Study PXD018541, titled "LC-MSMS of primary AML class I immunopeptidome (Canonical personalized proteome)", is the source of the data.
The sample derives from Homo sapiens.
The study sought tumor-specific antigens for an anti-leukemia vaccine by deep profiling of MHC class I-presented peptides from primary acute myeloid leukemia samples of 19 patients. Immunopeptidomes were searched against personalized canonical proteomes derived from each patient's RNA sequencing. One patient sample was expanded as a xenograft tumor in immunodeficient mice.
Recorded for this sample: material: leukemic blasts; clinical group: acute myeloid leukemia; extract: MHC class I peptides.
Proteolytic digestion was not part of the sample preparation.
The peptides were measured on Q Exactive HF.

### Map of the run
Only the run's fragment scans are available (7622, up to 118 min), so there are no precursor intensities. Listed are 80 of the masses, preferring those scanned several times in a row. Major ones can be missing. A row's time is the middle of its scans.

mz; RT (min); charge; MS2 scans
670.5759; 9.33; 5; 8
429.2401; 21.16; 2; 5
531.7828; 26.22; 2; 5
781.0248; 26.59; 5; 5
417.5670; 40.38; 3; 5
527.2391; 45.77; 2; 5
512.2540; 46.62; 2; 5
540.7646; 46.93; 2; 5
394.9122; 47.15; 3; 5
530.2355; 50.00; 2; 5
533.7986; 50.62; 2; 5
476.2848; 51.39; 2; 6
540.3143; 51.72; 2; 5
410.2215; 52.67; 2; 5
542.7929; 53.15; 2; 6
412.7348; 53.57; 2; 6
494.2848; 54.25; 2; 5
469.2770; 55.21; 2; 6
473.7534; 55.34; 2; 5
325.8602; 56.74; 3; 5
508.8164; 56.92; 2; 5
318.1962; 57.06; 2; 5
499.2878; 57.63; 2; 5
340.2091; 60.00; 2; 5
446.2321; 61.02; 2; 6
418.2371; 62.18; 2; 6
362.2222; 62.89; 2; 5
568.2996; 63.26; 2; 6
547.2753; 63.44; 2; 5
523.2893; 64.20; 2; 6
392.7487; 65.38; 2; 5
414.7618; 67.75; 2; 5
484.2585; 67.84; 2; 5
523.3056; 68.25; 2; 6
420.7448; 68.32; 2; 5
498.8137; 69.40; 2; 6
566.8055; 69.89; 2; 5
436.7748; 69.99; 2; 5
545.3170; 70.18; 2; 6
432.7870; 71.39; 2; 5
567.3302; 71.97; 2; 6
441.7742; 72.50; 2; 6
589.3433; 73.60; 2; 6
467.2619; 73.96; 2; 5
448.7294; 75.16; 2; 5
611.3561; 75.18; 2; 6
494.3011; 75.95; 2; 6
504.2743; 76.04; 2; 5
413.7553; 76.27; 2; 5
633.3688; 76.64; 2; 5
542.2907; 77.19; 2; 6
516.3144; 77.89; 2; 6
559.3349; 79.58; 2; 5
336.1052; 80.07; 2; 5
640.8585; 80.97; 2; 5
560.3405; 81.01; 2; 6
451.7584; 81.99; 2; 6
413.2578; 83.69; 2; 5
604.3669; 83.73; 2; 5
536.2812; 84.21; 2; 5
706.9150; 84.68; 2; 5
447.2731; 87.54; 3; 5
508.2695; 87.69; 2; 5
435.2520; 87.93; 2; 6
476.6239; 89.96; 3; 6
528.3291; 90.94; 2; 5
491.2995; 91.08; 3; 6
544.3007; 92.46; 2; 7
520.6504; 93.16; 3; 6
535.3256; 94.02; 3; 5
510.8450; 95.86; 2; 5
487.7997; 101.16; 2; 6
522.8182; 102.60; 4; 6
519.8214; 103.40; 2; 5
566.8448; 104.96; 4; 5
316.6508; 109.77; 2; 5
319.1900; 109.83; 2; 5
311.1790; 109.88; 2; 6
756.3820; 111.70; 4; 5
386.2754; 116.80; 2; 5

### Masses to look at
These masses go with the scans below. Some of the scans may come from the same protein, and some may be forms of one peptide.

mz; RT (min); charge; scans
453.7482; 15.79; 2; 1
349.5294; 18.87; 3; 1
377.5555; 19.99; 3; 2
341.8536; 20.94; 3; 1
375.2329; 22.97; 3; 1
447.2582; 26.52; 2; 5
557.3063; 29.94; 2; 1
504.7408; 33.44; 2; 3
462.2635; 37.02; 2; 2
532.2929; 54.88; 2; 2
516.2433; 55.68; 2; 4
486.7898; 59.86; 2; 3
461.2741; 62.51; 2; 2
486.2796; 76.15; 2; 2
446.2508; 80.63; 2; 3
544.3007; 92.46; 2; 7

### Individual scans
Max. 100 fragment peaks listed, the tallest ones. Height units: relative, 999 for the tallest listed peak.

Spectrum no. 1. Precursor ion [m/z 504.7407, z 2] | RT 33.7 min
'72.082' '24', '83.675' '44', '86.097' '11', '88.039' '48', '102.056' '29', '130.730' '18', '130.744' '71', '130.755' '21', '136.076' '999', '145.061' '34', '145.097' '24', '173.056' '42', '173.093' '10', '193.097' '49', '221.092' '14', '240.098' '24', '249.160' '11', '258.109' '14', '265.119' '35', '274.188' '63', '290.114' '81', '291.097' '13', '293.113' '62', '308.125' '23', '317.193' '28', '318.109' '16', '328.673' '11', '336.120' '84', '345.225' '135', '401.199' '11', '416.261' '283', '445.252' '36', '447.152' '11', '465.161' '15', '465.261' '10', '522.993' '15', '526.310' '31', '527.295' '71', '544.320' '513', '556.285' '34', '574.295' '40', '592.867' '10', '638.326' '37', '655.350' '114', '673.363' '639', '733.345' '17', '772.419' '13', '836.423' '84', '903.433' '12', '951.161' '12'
Peak identities:
y2	274.188
y3	345.225
y4	416.261
y5	544.320
y6	673.363
y7	836.423
b2	173.056
b3	336.120
b4	465.161
y5-NH3	527.295
y6-H2O	655.350
y6-NH3^2	328.673
b3-H2O	318.109
b4-H2O	447.152
a1	88.039
a2	145.061
a3	308.125
int. GY-CO	193.097
int. GY	221.092
int. EQ-H2O	240.098
int. EQ	258.109
int. YE-CO	265.119
int. YE	293.113
imm(V)	72.082
imm(E)	102.056
imm(Y)	136.076
Best hit: DGYEQAARV
Conf.: 99%

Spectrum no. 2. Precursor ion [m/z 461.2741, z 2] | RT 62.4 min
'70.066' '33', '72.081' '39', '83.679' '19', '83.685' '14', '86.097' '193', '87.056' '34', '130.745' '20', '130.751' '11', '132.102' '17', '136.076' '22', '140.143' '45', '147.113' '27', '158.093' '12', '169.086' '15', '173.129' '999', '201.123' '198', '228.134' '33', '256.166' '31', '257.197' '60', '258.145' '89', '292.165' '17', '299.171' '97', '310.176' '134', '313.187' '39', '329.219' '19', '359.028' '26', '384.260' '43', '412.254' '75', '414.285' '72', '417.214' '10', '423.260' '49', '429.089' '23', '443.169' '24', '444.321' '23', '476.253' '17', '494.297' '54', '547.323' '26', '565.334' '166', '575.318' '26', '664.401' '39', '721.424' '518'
Peak identities:
y1	147.113
y2	310.176
y3	423.260
y4	494.297
y5	565.334
y6	664.401
y7	721.424
b2	201.123
b3	258.145
y2-H2O	292.165
a2	173.129
int. GVA	228.134
int. AAL	256.166
int. GVAA	299.171
imm(V)	72.081
imm(L/I)	86.097
imm(Y)	136.076
Best hit: SLGVAALYK
Conf.: 99%

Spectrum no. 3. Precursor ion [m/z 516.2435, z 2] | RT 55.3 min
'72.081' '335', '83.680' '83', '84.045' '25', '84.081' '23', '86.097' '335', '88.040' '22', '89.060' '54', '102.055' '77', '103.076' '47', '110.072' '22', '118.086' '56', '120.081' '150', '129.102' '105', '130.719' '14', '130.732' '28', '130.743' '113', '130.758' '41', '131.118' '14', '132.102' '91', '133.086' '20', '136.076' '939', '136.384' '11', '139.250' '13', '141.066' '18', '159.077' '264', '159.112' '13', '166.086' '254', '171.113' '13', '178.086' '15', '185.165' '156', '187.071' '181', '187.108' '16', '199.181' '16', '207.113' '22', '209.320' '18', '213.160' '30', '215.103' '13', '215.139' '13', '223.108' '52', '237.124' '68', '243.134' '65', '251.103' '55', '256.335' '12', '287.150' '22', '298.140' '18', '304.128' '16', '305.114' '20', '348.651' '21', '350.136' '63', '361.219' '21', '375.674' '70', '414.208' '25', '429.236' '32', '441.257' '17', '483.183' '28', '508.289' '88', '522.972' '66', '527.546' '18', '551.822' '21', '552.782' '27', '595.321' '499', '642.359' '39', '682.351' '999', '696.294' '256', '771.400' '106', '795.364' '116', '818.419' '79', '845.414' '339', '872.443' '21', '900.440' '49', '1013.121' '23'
Peak identities:
y1	118.086
y3	361.219
y4	508.289
y5	595.321
y6	682.351
y7	845.414
b2	187.071
b3	350.136
y2-H2O	187.108
y7-H2O^2	414.208
a1	88.040
a2	159.077
int. YS-CO	223.108
int. YS	251.103
imm(V)	72.081
imm(F)	120.081
imm(Y)	136.076
Best hit: DAYSSFRSV
Conf.: 99%

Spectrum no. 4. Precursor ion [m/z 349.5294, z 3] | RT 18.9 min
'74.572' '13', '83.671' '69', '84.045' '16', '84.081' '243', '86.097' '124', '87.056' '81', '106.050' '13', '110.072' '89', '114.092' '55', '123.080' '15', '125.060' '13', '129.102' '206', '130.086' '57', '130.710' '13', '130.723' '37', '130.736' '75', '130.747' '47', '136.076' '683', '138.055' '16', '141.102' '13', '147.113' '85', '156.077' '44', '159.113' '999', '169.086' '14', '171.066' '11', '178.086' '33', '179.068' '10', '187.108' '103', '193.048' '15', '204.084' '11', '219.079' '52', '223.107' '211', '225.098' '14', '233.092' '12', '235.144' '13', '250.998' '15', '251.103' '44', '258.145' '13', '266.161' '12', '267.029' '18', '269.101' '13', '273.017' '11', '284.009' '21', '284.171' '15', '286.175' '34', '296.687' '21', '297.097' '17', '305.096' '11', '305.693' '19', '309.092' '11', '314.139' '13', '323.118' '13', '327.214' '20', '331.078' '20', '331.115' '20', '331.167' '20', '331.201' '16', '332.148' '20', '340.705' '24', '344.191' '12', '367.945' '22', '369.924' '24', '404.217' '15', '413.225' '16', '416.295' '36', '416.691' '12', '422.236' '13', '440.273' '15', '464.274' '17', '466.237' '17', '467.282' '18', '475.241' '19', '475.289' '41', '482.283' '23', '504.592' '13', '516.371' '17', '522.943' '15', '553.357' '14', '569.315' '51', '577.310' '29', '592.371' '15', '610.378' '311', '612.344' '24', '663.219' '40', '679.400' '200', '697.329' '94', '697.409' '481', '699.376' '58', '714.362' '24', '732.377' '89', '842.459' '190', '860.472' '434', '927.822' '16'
Peak identities:
y1	147.113
y2	284.171
y3	440.273
y4	553.357
y5	610.378
y5^2	305.693
y6	697.409
y7	860.472
b2	187.108
y1-H2O	129.102
y1-NH3	130.086
y2-H2O	266.161
y6-H2O	679.400
y7-H2O	842.459
a2	159.113
int. YS-CO	223.107
int. YS-H2O	233.092
int. YS	251.103
int. SGI	258.145
int. GIR	327.214
int. GIRH	464.274
imm(K-NH3)	84.081
imm(L/I)	86.097
imm(H)	110.072
imm(Y)	136.076
Best hit: SVYSGIRHK
Conf.: 99%

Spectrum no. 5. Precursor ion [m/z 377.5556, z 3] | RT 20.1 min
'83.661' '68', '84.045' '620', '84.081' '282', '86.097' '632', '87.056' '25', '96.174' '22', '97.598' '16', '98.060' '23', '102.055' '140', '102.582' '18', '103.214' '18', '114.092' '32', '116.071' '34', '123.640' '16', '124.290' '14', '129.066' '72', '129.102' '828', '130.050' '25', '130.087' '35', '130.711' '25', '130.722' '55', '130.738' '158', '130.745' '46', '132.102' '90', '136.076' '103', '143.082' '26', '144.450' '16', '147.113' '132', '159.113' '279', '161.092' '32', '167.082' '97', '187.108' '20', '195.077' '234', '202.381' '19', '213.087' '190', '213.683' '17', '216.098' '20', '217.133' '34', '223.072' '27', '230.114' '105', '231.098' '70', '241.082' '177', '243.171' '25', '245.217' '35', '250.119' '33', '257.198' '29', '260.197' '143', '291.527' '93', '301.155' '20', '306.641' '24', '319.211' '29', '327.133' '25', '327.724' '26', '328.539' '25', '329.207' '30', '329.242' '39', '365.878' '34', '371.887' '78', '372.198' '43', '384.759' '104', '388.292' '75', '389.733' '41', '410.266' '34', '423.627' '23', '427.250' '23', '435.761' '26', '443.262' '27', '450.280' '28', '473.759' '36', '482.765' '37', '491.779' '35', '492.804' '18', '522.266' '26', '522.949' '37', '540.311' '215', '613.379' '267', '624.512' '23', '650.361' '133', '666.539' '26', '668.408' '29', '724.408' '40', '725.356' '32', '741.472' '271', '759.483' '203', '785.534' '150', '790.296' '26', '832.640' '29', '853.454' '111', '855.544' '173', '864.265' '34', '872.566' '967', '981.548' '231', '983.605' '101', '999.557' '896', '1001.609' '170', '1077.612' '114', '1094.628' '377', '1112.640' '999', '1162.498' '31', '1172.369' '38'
Peak identities:
y1	132.102
y2	260.197
y3	388.292
y5^2	329.242
y6	785.534
y7	872.566
y7^3	291.527
y8	1001.609
b8	999.557
y1-H2O	114.092
y2-NH3	243.171
y6-NH3^2	384.759
y7-NH3	855.544
y8-H2O	983.605
b2-H2O	241.082
b5-H2O^2	306.641
b6-H2O	725.356
b7-H2O	853.454
b8-H2O	981.548
a1	102.055
a2	231.098
int. SQR	372.198
imm(E-H2O)	84.045
imm(K-NH3)	84.081
imm(L/I)	86.097
Best hit: EESQRIKKL
Conf.: 99%

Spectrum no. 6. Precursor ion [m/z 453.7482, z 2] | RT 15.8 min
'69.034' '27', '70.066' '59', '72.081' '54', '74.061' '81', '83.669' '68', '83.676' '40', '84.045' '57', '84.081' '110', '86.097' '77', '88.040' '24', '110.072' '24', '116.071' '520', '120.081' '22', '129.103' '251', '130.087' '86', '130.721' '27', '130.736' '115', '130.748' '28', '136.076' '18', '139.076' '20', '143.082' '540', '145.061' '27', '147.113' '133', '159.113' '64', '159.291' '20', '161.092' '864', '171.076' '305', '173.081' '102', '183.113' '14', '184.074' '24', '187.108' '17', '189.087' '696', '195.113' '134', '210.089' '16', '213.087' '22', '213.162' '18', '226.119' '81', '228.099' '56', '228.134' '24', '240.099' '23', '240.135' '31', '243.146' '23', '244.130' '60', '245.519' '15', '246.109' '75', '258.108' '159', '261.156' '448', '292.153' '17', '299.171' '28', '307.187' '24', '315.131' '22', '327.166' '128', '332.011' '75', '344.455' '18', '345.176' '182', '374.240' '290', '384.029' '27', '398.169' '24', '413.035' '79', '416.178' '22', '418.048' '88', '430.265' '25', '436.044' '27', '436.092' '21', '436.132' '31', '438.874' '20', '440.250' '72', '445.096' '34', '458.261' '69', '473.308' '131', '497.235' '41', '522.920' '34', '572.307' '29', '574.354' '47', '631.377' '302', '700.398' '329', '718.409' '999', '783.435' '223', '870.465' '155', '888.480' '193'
Peak identities:
y1	147.113
y2	261.156
y3	374.240
y4	473.308
y5	574.354
y6	631.377
y7	718.409
b2	189.087
y1-H2O	129.103
y1-NH3	130.087
y2-H2O	243.146
y2-NH3	244.130
y6-H2O^2	307.187
y7-H2O	700.398
b2-H2O	171.076
b3-H2O	258.108
b4-H2O	315.131
b5-H2O	416.178
a2	161.092
int. SG	145.061
int. VI	213.162
int. TSG-H2O	228.099
int. IN	228.134
int. TSG	246.109
int. SGTV	345.176
imm(V)	72.081
imm(T)	74.061
imm(K-NH3)	84.081
imm(L/I)	86.097
Best hit: STSGTVINK
Conf.: 99%

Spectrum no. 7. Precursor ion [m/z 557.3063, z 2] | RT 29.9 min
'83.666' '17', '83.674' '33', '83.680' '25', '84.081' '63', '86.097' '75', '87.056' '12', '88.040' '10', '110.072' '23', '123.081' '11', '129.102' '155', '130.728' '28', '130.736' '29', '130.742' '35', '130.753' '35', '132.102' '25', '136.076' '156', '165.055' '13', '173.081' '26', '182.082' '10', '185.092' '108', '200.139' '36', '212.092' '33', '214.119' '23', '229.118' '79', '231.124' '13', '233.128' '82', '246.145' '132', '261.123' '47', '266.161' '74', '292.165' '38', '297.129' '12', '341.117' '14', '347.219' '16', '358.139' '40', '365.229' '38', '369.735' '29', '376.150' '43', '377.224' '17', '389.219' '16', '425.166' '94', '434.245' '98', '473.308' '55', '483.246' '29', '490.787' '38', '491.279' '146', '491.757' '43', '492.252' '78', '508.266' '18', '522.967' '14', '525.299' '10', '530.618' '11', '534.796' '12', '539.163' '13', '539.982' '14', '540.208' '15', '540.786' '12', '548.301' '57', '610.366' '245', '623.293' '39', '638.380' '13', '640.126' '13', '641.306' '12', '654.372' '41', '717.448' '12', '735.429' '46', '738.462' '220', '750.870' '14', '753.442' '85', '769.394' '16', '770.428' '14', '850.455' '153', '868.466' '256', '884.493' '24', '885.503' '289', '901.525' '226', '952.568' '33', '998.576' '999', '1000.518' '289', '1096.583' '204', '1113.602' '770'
Peak identities:
y1	132.102
y2	246.145
y4	473.308
y5	610.366
y6	738.462
y6^2	369.735
y7	901.525
y8	998.576
b3	376.150
b5	641.306
b6	769.394
b7	868.466
b8^2	491.757
y2-NH3	229.118
y7-NH3	884.493
y8-NH3^2	491.279
b3-H2O	358.139
b5-H2O	623.293
b7-H2O	850.455
b8-NH3^2	483.246
a1	88.040
a2	185.092
precursor-H2O^2	548.301
precursor	1113.602
int. VN	214.119
int. PY-CO	233.128
int. PY	261.123
int. KH	266.161
int. YK	292.165
int. HKV	365.229
int. PYK	389.219
int. PYKHK	654.372
int. PYKHKV	753.442
imm(K-NH3)	84.081
imm(L/I)	86.097
imm(N)	87.056
imm(H)	110.072
imm(Y)	136.076
Best hit: DPYKHKVNI
Conf.: 99%

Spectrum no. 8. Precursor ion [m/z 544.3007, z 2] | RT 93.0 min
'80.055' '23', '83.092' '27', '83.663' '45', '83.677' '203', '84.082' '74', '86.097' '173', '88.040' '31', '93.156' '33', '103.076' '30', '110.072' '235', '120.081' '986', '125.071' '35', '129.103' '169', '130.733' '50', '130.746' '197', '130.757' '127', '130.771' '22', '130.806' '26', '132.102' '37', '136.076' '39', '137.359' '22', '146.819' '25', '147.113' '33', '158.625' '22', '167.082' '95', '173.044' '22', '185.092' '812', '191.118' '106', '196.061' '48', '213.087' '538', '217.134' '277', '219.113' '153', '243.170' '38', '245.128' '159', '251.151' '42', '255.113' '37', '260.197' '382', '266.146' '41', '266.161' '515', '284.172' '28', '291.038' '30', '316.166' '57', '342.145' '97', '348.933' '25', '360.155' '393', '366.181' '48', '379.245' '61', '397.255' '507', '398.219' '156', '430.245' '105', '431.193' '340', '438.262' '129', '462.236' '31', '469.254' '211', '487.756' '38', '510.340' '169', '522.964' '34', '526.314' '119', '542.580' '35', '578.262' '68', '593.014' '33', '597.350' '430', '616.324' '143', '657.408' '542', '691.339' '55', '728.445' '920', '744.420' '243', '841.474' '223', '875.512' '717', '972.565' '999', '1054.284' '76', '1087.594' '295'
Peak identities:
y1	132.102
y2	260.197
y3	397.255
y4	510.340
y5	657.408
y6	728.445
y7	875.512
y7^2	438.262
y8	972.565
b2	213.087
b3	360.155
b4	431.193
b5	578.262
b6	691.339
y2-NH3	243.170
y3-H2O	379.245
b3-H2O	342.145
a1	88.040
a2	185.092
precursor	1087.594
int. FA-CO	191.118
int. PF-CO	217.134
int. FA	219.113
int. PF	245.128
int. IH	251.151
int. HK	266.161
int. PFA	316.166
int. FAF	366.181
int. FIH	398.219
int. AFIH	469.254
int. FIHK	526.314
imm(K-NH3)	84.082
imm(L/I)	86.097
imm(H)	110.072
imm(F)	120.081
Best hit: DPFAFIHKI
Conf.: 99%

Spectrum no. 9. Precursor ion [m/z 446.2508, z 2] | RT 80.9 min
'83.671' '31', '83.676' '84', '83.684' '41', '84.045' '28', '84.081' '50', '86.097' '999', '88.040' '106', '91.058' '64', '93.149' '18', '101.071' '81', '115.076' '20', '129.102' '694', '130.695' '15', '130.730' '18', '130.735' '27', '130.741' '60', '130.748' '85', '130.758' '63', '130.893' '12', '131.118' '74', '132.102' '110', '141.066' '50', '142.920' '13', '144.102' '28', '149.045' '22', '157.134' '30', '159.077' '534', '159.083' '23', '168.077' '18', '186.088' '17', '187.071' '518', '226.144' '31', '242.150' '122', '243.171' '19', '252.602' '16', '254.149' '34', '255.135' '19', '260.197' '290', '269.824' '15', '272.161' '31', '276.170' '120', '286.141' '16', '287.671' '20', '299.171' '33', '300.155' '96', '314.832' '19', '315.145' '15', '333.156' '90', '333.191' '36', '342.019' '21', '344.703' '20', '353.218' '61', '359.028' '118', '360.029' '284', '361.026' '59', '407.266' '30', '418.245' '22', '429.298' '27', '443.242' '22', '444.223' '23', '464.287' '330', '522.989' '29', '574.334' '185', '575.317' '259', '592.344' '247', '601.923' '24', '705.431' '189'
Peak identities:
y1	132.102
y2	260.197
y3	407.266
y4	464.287
y5	592.344
y6	705.431
y6^2	353.218
b2	187.071
b3	300.155
y2-NH3	243.171
y5-NH3	575.317
y6-NH3^2	344.703
a1	88.040
a2	159.077
a3	272.161
int. QG	186.088
int. LQ	242.150
int. FK	276.170
int. LQG	299.171
int. QGF	333.156
int. GFK	333.191
imm(Q-NH3)	84.045
imm(K-NH3)	84.081
imm(L/I)	86.097
imm(Q)	101.071
Best hit: DALQGFKI
Conf.: 98%

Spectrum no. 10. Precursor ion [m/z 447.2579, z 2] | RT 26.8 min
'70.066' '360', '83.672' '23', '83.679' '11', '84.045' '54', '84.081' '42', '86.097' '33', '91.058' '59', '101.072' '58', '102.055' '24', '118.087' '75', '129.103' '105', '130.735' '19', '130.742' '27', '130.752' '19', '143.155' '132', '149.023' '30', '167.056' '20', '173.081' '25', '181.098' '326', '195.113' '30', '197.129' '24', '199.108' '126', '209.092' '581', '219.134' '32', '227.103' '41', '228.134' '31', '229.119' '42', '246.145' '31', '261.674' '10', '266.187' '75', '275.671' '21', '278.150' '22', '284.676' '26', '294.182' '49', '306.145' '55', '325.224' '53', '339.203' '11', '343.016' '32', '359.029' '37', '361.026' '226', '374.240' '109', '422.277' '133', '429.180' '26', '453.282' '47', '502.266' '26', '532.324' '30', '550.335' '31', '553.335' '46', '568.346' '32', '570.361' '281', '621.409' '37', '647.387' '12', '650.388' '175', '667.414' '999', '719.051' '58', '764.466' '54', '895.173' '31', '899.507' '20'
Peak identities:
y1	118.087
y2	246.145
y3	374.240
y5	570.361
y6	667.414
y7	764.466
b2	227.103
y2-H2O	228.134
y2-NH3	229.119
y5-NH3	553.335
y6-NH3	650.388
b2-H2O	209.092
b3-H2O	306.145
b5-H2O	502.266
a1	102.055
a2	199.108
int. PP	195.113
int. PV	197.129
int. PPV	294.182
int. PVK	325.224
int. PPVK	422.277
int. PVKQ	453.282
int. PPVKQ	550.335
int. PPPVKQ	647.387
imm(P)	70.066
imm(E-H2O)	84.045
imm(K-NH3)	84.081
imm(Q)	101.072
Best hit: EPPPVKQV
Conf.: 99%

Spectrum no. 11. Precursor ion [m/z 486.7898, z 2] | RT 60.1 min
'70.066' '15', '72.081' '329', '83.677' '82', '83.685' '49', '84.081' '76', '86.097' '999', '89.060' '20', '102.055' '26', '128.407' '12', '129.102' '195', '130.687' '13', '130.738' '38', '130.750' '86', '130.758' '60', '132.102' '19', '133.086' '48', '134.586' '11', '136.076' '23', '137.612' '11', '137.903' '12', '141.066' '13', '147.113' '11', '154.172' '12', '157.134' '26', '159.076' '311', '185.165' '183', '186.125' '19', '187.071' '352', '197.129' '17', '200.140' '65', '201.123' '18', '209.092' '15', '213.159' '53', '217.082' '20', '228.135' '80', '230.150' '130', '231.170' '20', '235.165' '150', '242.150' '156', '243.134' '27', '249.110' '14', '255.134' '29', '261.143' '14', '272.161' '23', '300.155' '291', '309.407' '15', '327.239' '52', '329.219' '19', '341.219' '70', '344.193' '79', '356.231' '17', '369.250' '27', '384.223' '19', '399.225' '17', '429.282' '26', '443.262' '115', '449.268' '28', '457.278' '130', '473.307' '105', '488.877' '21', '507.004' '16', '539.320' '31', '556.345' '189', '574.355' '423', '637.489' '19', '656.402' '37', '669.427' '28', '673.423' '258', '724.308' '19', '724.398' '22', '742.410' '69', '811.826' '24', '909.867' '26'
Peak identities:
y2	231.170
y4	473.307
y5	574.355
y6	673.423
b2	187.071
b3	300.155
b4	399.225
b7	742.410
y2-H2O	213.159
y5-H2O	556.345
y6-NH3	656.402
b7-H2O	724.398
a2	159.076
a3	272.161
int. NL-CO	200.140
int. VT	201.123
int. NL	228.135
int. TK	230.150
int. VTK	329.219
int. TKN	344.193
int. KNL	356.231
int. VTKN	443.262
int. TKNL	457.278
imm(V)	72.081
imm(K-NH3)	84.081
imm(L/I)	86.097
Best hit: DALVTKNLV
Conf.: 99%

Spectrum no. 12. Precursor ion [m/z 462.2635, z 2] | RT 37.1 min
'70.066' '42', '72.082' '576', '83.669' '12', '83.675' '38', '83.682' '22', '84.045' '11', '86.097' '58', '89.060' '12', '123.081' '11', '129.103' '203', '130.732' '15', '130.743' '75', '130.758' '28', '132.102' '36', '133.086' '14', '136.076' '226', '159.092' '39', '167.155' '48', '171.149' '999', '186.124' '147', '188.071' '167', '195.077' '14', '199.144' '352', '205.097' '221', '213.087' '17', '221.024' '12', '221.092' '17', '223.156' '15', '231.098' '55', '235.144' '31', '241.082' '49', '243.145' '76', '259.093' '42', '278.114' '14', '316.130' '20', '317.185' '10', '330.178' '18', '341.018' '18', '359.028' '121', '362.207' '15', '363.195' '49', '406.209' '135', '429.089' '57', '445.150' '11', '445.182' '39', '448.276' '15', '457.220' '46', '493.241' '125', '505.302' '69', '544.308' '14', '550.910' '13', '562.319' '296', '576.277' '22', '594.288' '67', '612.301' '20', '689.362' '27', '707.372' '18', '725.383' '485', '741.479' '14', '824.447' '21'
Peak identities:
y1	132.102
y4	448.276
y5	505.302
y6	562.319
y7	725.383
y7^2	363.195
y8	824.447
b2	199.144
b3	362.207
y6-H2O	544.308
y7-H2O	707.372
a2	171.149
int. GK	186.124
int. YG	221.092
int. GGK	243.145
int. YGG	278.114
int. GGKS	330.178
int. YGGK	406.209
imm(V)	72.082
imm(L/I)	86.097
imm(Y)	136.076
Best hit: VVYGGKSTI
Conf.: 95%

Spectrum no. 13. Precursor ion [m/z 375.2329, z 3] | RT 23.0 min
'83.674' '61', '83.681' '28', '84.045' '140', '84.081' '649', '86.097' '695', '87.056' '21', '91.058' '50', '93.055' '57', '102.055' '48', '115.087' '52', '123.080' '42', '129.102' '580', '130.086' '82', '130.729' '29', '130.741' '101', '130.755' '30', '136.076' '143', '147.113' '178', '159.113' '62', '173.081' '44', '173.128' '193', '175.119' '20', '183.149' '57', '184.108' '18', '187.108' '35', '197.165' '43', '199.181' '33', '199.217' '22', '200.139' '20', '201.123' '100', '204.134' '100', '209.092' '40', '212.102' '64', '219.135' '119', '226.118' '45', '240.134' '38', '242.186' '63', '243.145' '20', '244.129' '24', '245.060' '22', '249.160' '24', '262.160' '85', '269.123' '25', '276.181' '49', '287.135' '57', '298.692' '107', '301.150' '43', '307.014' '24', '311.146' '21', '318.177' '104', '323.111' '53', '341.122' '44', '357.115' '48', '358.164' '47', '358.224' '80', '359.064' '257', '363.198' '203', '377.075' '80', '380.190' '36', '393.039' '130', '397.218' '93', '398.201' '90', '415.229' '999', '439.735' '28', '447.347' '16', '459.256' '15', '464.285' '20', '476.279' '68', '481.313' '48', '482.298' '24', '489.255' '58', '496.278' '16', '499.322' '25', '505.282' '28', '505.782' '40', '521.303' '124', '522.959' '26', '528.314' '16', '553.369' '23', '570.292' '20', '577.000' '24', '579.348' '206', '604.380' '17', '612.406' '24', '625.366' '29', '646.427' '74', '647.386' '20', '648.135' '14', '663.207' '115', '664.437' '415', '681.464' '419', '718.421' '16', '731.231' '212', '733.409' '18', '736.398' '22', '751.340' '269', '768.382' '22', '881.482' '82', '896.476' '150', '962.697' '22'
Peak identities:
y1	147.113
y2	204.134
y3	318.177
y4	415.229
y5	528.314
y6	625.366
b2	242.186
b4	499.322
b5^2	298.692
y1-H2O	129.102
y1-NH3	130.086
y2-NH3	187.108
y3-NH3	301.150
y4-H2O	397.218
y4-NH3	398.201
y7-H2O	736.398
b4-H2O	481.313
b4-NH3	482.298
b5-NH3	579.348
int. PNG	269.123
imm(E-H2O)	84.045
imm(K-NH3)	84.081
imm(L/I)	86.097
imm(N)	87.056
imm(E)	102.055
Best hit: KLKEPLPNGK
Conf.: 99%

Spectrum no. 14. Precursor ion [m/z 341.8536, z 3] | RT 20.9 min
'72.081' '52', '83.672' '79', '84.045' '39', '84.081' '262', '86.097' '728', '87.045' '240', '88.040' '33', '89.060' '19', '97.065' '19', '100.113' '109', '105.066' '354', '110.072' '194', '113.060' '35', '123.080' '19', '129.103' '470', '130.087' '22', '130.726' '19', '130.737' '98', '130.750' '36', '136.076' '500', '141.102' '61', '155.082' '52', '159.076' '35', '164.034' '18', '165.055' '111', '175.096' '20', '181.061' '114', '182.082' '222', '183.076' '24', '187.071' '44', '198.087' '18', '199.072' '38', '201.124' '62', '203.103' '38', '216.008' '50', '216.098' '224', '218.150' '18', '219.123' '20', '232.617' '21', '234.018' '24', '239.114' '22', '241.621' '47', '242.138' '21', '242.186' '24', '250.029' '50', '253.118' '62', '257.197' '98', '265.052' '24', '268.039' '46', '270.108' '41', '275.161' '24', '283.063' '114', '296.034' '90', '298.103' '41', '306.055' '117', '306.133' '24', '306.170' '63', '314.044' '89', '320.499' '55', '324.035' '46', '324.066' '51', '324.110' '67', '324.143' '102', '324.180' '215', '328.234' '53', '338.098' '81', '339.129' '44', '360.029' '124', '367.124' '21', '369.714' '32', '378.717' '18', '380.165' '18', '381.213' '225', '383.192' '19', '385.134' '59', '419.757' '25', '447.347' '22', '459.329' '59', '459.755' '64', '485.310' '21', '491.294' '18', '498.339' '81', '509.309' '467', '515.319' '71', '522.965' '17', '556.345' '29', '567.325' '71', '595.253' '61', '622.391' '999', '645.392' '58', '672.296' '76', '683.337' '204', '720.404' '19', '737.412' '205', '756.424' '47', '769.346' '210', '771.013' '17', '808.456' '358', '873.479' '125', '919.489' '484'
Peak identities:
y1	182.082
y2	253.118
y3	381.213
y4	509.309
y5	622.391
y6	737.412
y7	808.456
b2	216.098
y4-H2O	491.294
y8-NH3	919.489
y8-H2O^2	459.755
b2-H2O	198.087
b2-NH3	199.072
b3-NH3	270.108
b4-NH3	385.134
int. AD-CO	159.076
int. AD	187.071
int. IK	242.186
int. KK	257.197
int. KKA	328.234
int. DIKK	485.310
imm(Q-NH3)	84.045
imm(K-NH3)	84.081
imm(L/I)	86.097
imm(D)	88.040
imm(Y)	136.076
Best hit: SQADIKKAY
Conf.: 99%

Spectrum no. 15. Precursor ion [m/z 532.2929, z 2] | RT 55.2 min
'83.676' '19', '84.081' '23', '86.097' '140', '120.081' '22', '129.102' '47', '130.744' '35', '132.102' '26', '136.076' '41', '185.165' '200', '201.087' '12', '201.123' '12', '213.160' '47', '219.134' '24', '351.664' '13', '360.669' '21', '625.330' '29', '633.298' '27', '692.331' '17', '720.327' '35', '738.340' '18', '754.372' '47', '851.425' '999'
Peak identities:
y1	132.102
y2	219.134
y5	625.330
y6	754.372
y7	851.425
b2	213.160
y2-H2O	201.123
a2	185.165
int. PERYS	633.298
int. PERYSS	720.327
imm(L/I)	86.097
imm(Y)	136.076
Best hit: VLPERYSSL
Conf.: 99%

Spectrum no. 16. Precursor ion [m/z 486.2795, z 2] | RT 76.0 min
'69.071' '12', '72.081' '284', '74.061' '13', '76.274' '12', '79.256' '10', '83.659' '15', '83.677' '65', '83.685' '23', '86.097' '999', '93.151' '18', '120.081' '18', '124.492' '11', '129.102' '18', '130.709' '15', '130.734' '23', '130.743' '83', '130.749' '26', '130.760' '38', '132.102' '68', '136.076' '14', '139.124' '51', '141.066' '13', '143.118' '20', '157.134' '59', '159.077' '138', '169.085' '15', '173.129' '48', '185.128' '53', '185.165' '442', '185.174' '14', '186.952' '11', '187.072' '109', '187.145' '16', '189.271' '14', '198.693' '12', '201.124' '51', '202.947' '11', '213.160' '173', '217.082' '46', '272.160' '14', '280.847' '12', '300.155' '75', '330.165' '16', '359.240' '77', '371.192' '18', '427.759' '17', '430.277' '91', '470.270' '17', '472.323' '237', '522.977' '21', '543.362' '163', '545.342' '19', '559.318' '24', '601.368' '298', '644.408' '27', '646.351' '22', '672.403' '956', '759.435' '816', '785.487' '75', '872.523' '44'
Peak identities:
y1	132.102
y3	359.240
y4	472.323
y5	601.368
y6	672.403
y7	785.487
b2	187.072
b3	300.155
b4	371.192
y2-H2O	185.128
a2	159.077
a3	272.160
int. AEIR	470.270
imm(L/I)	86.097
Best hit: DAIAEIRAI
Conf.: 99%
Another precursor seems to contribute: VLSELAARL, charge 2, m/z 486.30; its peaks: b2 213.160, y4 430.277, y5 543.362, y7 759.435, y8 872.523

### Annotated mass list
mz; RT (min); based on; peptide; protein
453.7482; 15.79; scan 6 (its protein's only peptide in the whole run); STSGTVINK; CHFR (rests on one peptide)
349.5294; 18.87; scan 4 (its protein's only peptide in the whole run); SVYSGIRHK; INPP5A (rests on one peptide)
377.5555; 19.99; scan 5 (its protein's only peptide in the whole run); EESQRIKKL; LSG1 (rests on one peptide)
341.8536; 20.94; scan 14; SQADIKKAY; DNAJC16
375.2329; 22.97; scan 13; KLKEPLPNGK; KDM5B
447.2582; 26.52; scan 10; EPPPVKQV; PRPF31
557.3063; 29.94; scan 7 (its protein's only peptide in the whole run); DPYKHKVNI; MTOR (rests on one peptide)
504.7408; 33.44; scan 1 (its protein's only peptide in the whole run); DGYEQAARV; CCT5 (rests on one peptide)
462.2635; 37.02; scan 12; VVYGGKSTI; PRPF31
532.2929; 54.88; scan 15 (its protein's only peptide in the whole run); VLPERYSSL; PGGT1B (rests on one peptide)
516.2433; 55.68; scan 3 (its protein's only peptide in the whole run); DAYSSFRSV; TOR1AIP1 (rests on one peptide)
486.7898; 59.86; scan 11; DALVTKNLV; FBL
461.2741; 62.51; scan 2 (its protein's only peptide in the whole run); SLGVAALYK; COX6C (rests on one peptide)
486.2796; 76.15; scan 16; DAIAEIRAI; STAG2 (or a close relative)
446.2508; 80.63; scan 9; DALQGFKI; SNRPA (or a close relative)
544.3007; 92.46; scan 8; DPFAFIHKI; KDM5B

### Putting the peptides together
- Scans 8 and 13: 2 peptides of Lysine-specific demethylase 5B (KDM5B, Q9UGL1). These scans cover residues 44-52 and 1107-1116 of its 1544 residues.
- Scans 10 and 12: 2 peptides of U4/U6 small nuclear ribonucleoprotein Prp31 (PRPF31, Q8WWY3). These scans cover residues 333-340 and 433-441 of its 499 residues.